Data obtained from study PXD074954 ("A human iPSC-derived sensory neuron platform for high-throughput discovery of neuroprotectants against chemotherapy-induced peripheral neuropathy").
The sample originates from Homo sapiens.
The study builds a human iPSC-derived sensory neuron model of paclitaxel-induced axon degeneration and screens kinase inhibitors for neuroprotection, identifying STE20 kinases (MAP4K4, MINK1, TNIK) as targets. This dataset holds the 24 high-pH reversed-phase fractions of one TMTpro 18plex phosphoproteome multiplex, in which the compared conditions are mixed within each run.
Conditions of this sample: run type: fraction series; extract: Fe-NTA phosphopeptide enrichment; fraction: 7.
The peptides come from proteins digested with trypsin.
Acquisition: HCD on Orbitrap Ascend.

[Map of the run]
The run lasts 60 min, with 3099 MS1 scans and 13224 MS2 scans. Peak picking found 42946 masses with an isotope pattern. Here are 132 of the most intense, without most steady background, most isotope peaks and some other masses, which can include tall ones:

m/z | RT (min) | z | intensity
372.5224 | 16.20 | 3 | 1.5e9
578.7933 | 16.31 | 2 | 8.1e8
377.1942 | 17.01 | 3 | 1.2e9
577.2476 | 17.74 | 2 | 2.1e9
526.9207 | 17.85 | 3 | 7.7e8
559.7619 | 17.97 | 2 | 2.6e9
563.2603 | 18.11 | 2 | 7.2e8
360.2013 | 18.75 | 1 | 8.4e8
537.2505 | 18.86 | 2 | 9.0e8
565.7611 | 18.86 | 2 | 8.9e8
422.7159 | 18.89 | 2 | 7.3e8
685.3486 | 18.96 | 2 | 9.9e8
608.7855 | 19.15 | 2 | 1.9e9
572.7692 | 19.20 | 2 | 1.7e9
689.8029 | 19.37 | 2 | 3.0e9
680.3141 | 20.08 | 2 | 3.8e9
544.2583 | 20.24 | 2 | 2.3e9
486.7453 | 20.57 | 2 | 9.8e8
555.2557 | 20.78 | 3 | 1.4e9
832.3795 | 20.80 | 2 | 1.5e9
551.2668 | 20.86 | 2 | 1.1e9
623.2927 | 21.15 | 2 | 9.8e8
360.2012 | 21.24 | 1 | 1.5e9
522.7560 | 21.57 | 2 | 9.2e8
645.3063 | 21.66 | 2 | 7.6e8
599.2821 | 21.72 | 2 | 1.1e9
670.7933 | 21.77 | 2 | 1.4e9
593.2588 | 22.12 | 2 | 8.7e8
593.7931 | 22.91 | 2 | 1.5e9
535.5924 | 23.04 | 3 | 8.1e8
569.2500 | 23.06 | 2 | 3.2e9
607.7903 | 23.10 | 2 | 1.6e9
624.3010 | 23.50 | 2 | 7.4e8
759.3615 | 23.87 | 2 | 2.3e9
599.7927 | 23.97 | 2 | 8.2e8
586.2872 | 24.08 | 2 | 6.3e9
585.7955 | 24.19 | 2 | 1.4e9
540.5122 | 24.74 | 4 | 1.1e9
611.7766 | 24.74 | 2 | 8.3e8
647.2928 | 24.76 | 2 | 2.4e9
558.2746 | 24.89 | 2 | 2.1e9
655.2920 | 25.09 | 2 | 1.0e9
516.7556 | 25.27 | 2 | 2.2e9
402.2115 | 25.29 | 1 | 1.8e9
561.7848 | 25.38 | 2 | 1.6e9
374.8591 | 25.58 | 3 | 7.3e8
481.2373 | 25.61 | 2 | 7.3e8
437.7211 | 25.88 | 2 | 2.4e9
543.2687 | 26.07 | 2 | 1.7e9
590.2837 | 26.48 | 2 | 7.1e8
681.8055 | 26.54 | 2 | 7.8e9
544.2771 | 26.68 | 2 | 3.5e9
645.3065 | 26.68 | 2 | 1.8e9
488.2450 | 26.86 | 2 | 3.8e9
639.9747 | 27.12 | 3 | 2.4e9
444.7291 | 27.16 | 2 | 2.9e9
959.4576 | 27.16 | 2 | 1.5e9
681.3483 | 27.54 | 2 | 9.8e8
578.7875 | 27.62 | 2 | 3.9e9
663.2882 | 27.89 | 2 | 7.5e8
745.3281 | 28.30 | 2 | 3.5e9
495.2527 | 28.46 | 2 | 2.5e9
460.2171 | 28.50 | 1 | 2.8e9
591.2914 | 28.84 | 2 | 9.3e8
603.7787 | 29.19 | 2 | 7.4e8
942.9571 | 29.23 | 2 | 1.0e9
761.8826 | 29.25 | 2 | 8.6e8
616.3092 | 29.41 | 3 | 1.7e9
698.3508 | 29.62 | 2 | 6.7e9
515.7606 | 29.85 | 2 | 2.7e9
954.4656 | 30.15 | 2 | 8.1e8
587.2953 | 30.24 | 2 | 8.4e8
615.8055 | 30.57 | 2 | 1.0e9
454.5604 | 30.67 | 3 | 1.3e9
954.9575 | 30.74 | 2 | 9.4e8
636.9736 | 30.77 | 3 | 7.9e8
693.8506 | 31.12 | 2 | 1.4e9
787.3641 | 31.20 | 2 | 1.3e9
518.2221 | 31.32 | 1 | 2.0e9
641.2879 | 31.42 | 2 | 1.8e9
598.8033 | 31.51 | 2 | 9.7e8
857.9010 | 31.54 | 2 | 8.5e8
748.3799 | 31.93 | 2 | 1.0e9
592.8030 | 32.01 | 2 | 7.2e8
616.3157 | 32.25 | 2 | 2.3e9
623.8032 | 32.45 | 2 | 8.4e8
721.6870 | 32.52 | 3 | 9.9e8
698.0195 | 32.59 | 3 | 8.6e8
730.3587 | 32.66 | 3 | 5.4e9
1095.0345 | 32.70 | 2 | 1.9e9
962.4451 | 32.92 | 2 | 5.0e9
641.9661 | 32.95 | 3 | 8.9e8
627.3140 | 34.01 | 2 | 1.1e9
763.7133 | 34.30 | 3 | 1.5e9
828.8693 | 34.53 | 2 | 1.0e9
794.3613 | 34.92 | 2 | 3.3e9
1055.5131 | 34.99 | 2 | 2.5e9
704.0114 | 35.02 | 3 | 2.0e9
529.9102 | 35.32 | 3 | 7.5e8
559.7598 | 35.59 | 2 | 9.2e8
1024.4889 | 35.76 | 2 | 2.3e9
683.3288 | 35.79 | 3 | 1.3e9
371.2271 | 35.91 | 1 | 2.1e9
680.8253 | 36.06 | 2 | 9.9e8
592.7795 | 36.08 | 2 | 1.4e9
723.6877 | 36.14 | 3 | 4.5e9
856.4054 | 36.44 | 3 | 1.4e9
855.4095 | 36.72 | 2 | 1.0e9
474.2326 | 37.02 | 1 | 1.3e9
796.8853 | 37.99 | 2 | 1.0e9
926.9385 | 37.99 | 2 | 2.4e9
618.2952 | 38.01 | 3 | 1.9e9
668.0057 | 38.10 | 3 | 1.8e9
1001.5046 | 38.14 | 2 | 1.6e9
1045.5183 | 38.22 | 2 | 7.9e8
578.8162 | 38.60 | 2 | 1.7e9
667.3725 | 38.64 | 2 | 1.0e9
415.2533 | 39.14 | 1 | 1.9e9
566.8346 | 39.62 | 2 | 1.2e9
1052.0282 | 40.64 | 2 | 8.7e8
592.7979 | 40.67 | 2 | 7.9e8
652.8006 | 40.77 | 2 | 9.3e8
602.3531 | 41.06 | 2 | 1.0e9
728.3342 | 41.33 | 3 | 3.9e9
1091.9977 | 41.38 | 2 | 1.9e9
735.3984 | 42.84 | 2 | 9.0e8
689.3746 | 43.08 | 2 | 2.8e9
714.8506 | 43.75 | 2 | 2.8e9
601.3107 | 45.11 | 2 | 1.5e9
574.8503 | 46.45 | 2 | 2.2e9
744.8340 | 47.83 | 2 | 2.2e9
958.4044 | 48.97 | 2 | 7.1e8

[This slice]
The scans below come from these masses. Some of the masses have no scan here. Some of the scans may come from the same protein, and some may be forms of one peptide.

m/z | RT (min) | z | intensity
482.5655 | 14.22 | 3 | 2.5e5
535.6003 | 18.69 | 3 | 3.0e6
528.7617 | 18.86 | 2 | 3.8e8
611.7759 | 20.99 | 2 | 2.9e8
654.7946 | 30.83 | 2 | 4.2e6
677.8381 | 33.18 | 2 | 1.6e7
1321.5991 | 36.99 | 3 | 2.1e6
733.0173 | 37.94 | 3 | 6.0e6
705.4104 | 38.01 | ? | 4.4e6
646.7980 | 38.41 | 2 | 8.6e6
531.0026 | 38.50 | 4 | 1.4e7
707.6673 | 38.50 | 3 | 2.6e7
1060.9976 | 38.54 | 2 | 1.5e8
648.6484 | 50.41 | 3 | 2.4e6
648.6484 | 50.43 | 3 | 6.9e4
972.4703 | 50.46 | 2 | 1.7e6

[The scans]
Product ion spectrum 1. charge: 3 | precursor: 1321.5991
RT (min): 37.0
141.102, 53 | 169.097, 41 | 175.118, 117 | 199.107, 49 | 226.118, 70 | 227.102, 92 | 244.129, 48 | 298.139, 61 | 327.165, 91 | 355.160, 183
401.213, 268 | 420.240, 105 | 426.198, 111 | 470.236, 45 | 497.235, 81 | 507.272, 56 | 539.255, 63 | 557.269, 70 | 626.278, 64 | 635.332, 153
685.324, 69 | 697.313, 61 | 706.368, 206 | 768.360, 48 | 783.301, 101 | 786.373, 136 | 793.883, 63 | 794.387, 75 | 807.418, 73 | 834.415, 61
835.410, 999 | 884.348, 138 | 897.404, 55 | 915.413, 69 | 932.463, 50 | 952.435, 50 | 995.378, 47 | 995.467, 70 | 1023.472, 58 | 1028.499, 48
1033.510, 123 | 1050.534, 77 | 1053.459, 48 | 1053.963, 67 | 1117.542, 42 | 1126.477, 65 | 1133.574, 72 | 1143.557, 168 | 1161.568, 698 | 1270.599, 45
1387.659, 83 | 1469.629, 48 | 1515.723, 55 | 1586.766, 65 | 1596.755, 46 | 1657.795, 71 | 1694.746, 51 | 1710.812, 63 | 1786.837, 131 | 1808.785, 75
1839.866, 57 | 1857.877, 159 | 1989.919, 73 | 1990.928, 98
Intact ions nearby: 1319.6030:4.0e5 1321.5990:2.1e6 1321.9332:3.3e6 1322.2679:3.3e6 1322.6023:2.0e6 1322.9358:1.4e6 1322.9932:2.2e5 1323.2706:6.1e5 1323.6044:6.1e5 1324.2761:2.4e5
Top hit: [TMTpro]-DSQAEPTQPEQAAEAPAEGGPQTNQLETGASS[Phospho]PER - high
Protein: Zinc finger and BTB domain-containing protein 20 (ZBTB20, Q9HC78)
Ions assigned:
175.118	y1
401.213	y3
783.301	y7
884.348	y8
1126.477	y10
1469.629	y13
1694.746	y15
1808.785	y17
1053.459	y20^2
420.240	b1
507.272	b2
635.332	b3
706.368	b4
835.410	b5
932.463	b6
1033.510	b7
1161.568	b8
1387.659	b10
1515.723	b11
1586.766	b12
1657.795	b13
1786.837	b14
1857.877	b15
470.236	y4-H3PO4
557.269	y5-H3PO4
685.324	y7-H3PO4
786.373	y8-H3PO4
915.413	y9-H3PO4
995.378	y9-H2O
1028.499	y10-H3PO4
1270.599	y12-H3PO4
1596.755	y15-H3PO4
1710.812	y17-H3PO4
1143.557	b8-H2O
1839.866	b15-H2O
807.418	a5
1133.574	a8
141.102	internal AP-CO
169.097	internal AP
199.107	internal PT
226.118	internal QP
227.102	internal EP
298.139	internal AEP
327.165	internal PTQ
355.160	internal QPE
426.198	internal QAEP
497.235	internal PEQAA
626.278	internal PEQAAE
1053.963	y20^2 13C

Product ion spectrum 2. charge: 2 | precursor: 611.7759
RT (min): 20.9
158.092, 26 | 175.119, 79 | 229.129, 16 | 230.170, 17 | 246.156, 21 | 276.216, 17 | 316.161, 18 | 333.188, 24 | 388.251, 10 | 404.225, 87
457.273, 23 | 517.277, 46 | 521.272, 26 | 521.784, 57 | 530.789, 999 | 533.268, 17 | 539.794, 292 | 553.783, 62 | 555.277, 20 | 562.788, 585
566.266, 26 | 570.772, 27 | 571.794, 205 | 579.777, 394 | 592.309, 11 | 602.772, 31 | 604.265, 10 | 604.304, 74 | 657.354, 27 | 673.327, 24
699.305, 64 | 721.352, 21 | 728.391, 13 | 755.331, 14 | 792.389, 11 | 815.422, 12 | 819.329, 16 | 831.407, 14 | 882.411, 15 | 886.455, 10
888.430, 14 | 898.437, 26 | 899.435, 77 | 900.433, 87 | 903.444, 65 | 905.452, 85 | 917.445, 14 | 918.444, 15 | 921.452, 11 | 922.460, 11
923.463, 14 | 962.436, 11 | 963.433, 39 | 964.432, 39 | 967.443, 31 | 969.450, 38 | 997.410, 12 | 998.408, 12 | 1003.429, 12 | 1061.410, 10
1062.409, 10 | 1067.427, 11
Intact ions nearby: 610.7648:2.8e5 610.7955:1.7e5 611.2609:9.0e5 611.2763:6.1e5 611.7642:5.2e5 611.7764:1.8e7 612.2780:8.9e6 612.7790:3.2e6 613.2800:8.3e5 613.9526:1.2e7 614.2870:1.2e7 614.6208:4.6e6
Top hit: [TMTpro]-M[Oxidation]S[Phospho]AEASAR - high
Protein: Dynactin subunit 1 (DCTN1, Q14203)
Ions assigned:
175.119	y1
246.156	y2
333.188	y3
404.225	y4
533.268	y5
604.304	y6
819.329	b4
158.092	y1-NH3
229.129	y2-NH3
316.161	y3-NH3
673.327	y7-H3PO4
521.272	b2-H3PO4
592.309	b3-H3PO4
721.352	b4-H3PO4
755.331	b4-CH4SO
792.389	b5-H3PO4
562.788	precursor-H3PO4^2
579.777	precursor-CH4SO^2
602.772	precursor-H2O^2

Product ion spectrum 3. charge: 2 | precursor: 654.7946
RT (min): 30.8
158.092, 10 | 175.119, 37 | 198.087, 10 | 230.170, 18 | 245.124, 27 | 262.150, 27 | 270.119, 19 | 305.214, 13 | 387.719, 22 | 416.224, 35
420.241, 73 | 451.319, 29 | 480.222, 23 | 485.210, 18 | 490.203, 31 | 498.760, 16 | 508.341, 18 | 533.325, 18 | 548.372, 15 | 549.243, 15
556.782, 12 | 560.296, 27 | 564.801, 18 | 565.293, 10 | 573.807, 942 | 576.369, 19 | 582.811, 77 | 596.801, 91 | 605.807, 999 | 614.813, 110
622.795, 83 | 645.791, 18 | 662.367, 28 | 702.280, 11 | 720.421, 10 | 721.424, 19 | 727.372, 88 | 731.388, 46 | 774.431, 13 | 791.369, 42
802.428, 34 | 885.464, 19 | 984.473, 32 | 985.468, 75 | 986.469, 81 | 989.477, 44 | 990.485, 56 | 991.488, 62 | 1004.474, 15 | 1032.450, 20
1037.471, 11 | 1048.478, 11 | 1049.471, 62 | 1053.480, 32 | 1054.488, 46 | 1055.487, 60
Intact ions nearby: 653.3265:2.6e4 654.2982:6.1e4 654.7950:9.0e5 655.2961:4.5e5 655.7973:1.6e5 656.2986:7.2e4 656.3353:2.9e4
Top hit: [TMTpro]-DLES[Phospho]AM[Oxidation]SR - high
Protein: Nesprin-1 (SYNE1, Q8NF91)
Ions assigned:
175.119	y1
262.150	y2
480.222	y4
420.241	b1
533.325	b2
662.367	b3
158.092	y1-NH3
245.124	y2-NH3
416.224	y4-CH4SO
549.243	y5-H3PO4
791.369	y7-H3PO4
731.388	b4-H3PO4
802.428	b5-H3PO4
605.807	precursor-H3PO4^2
622.795	precursor-CH4SO^2
645.791	precursor-H2O^2
305.214	tag ion

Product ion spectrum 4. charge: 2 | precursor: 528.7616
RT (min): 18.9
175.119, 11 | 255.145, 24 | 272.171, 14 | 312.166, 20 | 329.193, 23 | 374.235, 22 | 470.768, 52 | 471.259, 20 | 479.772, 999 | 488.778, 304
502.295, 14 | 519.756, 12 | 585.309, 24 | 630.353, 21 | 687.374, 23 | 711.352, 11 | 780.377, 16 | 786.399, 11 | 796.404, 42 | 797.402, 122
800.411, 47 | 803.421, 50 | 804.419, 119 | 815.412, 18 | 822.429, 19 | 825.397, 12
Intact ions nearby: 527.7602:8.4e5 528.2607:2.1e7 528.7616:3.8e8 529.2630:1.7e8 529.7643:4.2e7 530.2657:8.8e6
Top hit: [TMTpro]-AGS[Phospho]QGPR - high
Protein: RPA-related protein RADX (RADX, Q6NSI4)
Ions assigned:
175.119	y1
272.171	y2
329.193	y3
255.145	y2-NH3
312.166	y3-NH3
502.295	b3-H3PO4
630.353	b4-H3PO4
687.374	b5-H3PO4
479.772	precursor-H3PO4^2
519.756	precursor-H2O^2

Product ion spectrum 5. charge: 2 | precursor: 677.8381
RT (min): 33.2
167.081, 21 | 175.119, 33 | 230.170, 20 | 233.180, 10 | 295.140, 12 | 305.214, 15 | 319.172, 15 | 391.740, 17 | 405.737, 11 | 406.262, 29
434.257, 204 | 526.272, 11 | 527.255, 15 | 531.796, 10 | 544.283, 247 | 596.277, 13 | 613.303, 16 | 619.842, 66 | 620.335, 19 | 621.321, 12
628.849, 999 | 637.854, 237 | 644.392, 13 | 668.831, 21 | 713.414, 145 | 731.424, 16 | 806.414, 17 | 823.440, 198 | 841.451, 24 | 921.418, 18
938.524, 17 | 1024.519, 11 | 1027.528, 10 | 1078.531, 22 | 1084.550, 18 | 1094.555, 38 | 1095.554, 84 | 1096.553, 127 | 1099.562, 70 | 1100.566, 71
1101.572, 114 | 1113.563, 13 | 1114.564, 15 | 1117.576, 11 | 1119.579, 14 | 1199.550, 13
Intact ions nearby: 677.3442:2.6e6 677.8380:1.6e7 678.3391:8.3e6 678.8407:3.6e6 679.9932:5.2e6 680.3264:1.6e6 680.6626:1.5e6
Top hit: [TMTpro]-EPLS[Phospho]PQGSR - high
Protein: Activated CDC42 kinase 1 (TNK2, Q07912)
Ions assigned:
175.119	y1
319.172	y3
544.283	y5
921.418	y8
434.257	b1
644.392	b3
526.272	y5-H2O
527.255	y5-NH3
613.303	y6-H3PO4
823.440	y8-H3PO4
713.414	b4-H3PO4
938.524	b6-H3PO4
406.262	a1
628.849	precursor-H3PO4^2
668.831	precursor-H2O^2
305.214	tag ion

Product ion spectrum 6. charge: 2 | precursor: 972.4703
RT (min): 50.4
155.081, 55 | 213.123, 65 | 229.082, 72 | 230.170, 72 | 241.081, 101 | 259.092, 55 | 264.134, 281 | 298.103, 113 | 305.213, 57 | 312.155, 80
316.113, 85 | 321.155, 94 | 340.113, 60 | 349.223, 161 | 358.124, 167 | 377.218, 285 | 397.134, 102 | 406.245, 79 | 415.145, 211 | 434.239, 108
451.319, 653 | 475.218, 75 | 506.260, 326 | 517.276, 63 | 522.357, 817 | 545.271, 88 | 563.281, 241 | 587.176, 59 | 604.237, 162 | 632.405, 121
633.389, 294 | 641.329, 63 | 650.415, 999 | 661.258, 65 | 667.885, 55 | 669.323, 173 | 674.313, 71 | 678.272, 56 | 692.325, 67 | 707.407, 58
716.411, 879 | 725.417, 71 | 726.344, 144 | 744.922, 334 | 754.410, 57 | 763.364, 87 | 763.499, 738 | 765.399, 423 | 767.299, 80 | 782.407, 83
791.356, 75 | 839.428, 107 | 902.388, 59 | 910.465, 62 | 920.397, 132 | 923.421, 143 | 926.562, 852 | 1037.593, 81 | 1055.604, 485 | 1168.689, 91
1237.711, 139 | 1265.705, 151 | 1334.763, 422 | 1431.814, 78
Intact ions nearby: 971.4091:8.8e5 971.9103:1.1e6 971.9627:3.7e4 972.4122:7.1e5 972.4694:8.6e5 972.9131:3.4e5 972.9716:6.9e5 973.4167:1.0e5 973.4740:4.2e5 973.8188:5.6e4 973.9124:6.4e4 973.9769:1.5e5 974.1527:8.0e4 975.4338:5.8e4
Top hit: [Acetyl]-GEEGPPS[Phospho]LEYIQAK[TMTpro] - high
Protein: Phosphatidylinositol-3,5-bisphosphate 3-phosphatase MTMR4 (MTMR4, Q9NYA4)
Ions assigned:
451.319	y1
522.357	y2
650.415	y3
763.499	y4
926.562	y5
1055.604	y6
1168.689	y7
765.399	y10^2
229.082	b2
358.124	b3
415.145	b4
632.405	y3-H2O
633.389	y3-NH3
1037.593	y6-H2O
1237.711	y8-H3PO4
1334.763	y9-H3PO4
667.885	y9-H3PO4^2
1431.814	y10-H3PO4
716.411	y10-H3PO4^2
744.922	y11-H3PO4^2
340.113	b3-H2O
397.134	b4-H2O
678.272	b7-H3PO4
791.356	b8-H3PO4
920.397	b9-H3PO4
155.081	internal GP
241.081	internal EE-H2O
259.092	internal EE
298.103	internal EEG-H2O
316.113	internal EEG
604.237	internal PPS[Phospho]LE
767.299	internal PPS[Phospho]LEY
305.213	tag ion

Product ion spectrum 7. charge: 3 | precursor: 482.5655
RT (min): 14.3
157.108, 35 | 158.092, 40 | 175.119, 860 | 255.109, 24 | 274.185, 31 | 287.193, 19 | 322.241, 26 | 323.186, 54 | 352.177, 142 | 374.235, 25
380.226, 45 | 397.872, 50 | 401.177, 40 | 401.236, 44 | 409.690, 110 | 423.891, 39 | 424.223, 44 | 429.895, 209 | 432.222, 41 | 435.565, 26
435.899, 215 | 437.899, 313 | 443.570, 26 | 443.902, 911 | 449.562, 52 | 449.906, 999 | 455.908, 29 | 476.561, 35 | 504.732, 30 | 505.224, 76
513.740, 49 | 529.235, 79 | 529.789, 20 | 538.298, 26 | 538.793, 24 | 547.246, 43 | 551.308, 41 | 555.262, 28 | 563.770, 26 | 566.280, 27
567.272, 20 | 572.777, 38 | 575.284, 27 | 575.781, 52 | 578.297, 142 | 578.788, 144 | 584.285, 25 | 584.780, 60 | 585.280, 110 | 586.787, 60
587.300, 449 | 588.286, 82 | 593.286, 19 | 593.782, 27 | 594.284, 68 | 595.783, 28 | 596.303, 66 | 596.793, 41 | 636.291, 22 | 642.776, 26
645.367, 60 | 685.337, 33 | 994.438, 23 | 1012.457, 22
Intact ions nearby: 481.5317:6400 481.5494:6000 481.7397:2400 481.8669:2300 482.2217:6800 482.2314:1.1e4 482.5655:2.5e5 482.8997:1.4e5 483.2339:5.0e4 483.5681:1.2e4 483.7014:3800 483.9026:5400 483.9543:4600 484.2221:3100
Top hit: [TMTpro]-S[Phospho]RDREQDR - high
Protein: Luc7-like protein 3 (LUC7L3, O95232)
Ions assigned:
175.119	y1
547.246	y4
352.177	y5^2
409.690	y6^2
636.291	b7^2
157.108	y1-H2O
158.092	y1-NH3
401.177	y3-NH3
529.235	y4-H2O
685.337	y5-H2O
645.367	b3-H3PO4
323.186	b3-H3PO4^2
401.236	b4-H3PO4^2
529.789	b6-H3PO4^2
587.300	b7-H3PO4^2
449.906	precursor-H3PO4^3
476.561	precursor-H2O^3

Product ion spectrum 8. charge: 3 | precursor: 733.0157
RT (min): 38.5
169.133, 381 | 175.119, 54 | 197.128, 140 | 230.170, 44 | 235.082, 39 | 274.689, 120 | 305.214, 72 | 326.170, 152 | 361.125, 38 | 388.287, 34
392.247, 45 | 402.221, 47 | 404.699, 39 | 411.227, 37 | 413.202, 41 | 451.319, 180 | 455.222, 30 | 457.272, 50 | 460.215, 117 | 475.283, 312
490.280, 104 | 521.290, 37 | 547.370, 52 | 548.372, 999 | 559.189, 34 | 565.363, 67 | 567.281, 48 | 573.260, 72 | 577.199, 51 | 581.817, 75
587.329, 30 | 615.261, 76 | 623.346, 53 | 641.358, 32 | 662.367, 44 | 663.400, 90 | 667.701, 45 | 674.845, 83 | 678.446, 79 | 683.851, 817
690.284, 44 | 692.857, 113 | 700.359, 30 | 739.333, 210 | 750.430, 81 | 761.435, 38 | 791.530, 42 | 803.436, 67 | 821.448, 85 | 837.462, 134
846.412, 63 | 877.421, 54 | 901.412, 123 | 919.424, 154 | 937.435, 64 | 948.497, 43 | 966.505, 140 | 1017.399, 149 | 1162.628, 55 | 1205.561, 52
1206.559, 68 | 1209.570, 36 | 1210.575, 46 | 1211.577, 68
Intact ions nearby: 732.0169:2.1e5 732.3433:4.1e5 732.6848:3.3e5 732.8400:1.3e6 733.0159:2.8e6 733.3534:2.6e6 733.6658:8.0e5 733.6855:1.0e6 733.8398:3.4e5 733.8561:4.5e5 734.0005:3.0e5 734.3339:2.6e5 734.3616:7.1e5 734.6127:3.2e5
Top hit: [TMTpro]-ST[Phospho]PS[Phospho]PTPVESSDPK[TMTpro] - fairly high
Protein: Zinc finger protein 358 (ZNF358, Q9NW07)
Ions assigned:
451.319	y1
548.372	y2
274.689	y2^2
663.400	y3
750.430	y4
837.462	y5
966.505	y6
1162.628	y8
581.817	y8^2
392.247	b1
573.260	b2
948.497	y6-H2O
475.283	b2-H3PO4
739.333	b4-H3PO4
937.435	b6-H3PO4
1017.399	b6-H2O
700.359	precursor-H3PO4^3
169.133	internal PV-CO
197.128	internal PV
326.170	internal PVE
413.202	internal PVES
615.261	internal PVESSD
305.214	tag ion

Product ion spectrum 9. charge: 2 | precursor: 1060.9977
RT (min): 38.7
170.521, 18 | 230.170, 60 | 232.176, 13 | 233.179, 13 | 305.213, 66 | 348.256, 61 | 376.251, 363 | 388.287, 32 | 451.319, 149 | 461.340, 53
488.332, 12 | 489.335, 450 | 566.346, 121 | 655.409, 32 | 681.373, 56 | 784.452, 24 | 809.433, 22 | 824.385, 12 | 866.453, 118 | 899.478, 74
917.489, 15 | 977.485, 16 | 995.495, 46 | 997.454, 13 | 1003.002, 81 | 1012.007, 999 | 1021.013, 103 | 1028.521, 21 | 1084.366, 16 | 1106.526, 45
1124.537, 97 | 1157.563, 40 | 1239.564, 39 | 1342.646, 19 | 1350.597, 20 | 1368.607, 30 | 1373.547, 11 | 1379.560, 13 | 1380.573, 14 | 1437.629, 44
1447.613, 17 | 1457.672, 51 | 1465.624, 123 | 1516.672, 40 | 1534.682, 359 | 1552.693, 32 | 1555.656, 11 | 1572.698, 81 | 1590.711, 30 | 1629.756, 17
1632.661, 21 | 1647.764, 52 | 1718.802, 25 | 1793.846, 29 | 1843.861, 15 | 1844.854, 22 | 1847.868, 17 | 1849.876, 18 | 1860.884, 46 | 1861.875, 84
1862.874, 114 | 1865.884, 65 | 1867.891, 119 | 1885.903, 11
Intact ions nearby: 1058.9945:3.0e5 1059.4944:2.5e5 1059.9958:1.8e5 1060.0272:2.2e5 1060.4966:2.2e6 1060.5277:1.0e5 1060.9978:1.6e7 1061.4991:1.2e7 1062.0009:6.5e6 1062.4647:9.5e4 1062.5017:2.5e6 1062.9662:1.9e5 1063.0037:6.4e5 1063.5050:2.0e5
Top hit: [TMTpro]-ALPS[Phospho]EDEEGQDDK[TMTpro] - high
Protein: Nesprin-1 (SYNE1, Q8NF91)
Ions assigned:
451.319	y1
566.346	y2
681.373	y3
809.433	y4
866.453	y5
995.495	y6
1124.537	y7
1239.564	y8
1368.607	y9
1632.661	y11
376.251	b1
489.335	b2
997.454	b6
1555.656	b11
977.485	y6-H2O
1106.526	y7-H2O
1350.597	y9-H2O
1437.629	y10-H3PO4
1534.682	y11-H3PO4
1647.764	y12-H3PO4
824.385	y12-H3PO4^2
655.409	b4-H3PO4
784.452	b5-H3PO4
899.478	b6-H3PO4
1028.521	b7-H3PO4
1157.563	b8-H3PO4
1342.646	b10-H3PO4
1457.672	b11-H3PO4
1572.698	b12-H3PO4
348.256	a1
461.340	a2
1012.007	precursor-H3PO4^2
305.213	tag ion

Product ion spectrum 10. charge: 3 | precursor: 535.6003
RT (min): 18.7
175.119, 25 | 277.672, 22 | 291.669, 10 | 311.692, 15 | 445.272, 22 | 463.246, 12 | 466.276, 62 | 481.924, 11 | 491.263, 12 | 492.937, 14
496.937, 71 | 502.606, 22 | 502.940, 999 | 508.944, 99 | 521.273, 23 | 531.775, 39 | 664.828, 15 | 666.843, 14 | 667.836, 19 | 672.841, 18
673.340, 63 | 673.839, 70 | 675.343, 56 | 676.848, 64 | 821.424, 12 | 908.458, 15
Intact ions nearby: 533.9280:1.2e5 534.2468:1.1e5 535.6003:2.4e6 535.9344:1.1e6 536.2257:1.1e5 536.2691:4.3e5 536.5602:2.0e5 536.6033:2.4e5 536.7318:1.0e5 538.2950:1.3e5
Top hit: [TMTpro]-AS[Phospho]HSSERPPPR - high
Protein: Protein transport protein Sec16A (SEC16A, O15027)
Ions assigned:
175.119	y1
466.276	y4
311.692	y5^2
463.246	y8^2
531.775	y9^2
821.424	y7-NH3
908.458	y8-NH3
445.272	b2-H3PO4
291.669	b3-H3PO4^2
521.273	b7-H3PO4^2
502.940	precursor-H3PO4^3

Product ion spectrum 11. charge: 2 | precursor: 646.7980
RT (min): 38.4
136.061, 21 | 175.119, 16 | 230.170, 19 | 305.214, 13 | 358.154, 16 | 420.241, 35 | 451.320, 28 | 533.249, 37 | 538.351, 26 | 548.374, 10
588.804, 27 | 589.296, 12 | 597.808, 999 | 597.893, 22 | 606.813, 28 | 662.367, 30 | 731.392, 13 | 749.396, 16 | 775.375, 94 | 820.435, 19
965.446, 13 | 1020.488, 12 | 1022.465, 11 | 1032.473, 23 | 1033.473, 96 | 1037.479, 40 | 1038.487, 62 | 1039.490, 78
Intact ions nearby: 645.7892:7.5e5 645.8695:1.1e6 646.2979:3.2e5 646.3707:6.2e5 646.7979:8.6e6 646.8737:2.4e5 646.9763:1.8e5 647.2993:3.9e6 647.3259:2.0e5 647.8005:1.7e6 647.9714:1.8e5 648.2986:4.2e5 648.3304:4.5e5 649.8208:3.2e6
Relative to scan 3, this peptide measures about 15.99 Da lighter. Recurring here: scan 3's b1, b3 and y1.
Top hit: [TMTpro]-DLESAMS[Phospho]R - high
Protein: Nesprin-1 (SYNE1, Q8NF91)
Ions assigned:
175.119	y1
420.241	b1
662.367	b3
749.396	b4
820.435	b5
533.249	y5-H3PO4
775.375	y7-H3PO4
731.392	b4-H2O
1020.488	b7-H3PO4
597.808	precursor-H3PO4^2
305.214	tag ion

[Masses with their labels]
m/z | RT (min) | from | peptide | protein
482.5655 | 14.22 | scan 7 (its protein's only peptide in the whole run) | [TMTpro]-S[Phospho]RDREQDR | LUC7L3 (rests on one peptide)
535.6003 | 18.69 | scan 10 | [TMTpro]-AS[Phospho]HSSERPPPR | SEC16A
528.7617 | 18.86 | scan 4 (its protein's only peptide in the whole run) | [TMTpro]-AGS[Phospho]QGPR | RADX (rests on one peptide)
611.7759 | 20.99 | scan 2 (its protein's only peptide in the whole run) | [TMTpro]-M[Oxidation]S[Phospho]AEASAR | DCTN1 (rests on one peptide)
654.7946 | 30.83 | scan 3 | [TMTpro]-DLES[Phospho]AM[Oxidation]SR | SYNE1
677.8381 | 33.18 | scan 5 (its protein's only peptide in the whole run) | [TMTpro]-EPLS[Phospho]PQGSR | TNK2 (rests on one peptide)
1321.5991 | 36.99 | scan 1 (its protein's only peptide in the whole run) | [TMTpro]-DSQAEPTQPEQAAEAPAEGGPQTNQLETGASS[Phospho]PER | ZBTB20 (rests on one peptide)
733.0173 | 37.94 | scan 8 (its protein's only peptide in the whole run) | [TMTpro]-ST[Phospho]PS[Phospho]PTPVESSDPK[TMTpro] | ZNF358 (rests on one peptide)
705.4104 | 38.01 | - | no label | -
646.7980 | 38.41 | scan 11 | [TMTpro]-DLESAMS[Phospho]R | SYNE1
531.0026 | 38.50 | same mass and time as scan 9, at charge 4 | [TMTpro]-ALPS[Phospho]EDEEGQDDK[TMTpro] | SYNE1
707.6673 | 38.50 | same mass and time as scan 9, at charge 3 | [TMTpro]-ALPS[Phospho]EDEEGQDDK[TMTpro] | SYNE1
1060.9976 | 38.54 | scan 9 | [TMTpro]-ALPS[Phospho]EDEEGQDDK[TMTpro] | SYNE1
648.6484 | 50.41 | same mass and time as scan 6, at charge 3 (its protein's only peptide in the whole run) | [Acetyl]-GEEGPPS[Phospho]LEYIQAK[TMTpro] | MTMR4 (rests on one peptide)
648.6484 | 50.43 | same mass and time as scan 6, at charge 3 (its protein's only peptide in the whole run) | [Acetyl]-GEEGPPS[Phospho]LEYIQAK[TMTpro] | MTMR4 (rests on one peptide)
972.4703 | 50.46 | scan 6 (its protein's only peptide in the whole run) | [Acetyl]-GEEGPPS[Phospho]LEYIQAK[TMTpro] | MTMR4 (rests on one peptide)

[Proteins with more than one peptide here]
- Scans 3, 9 and 11: 2 peptides of Nesprin-1 (SYNE1, Q8NF91). These scans cover residues 8294-8314 of its 8797 residues.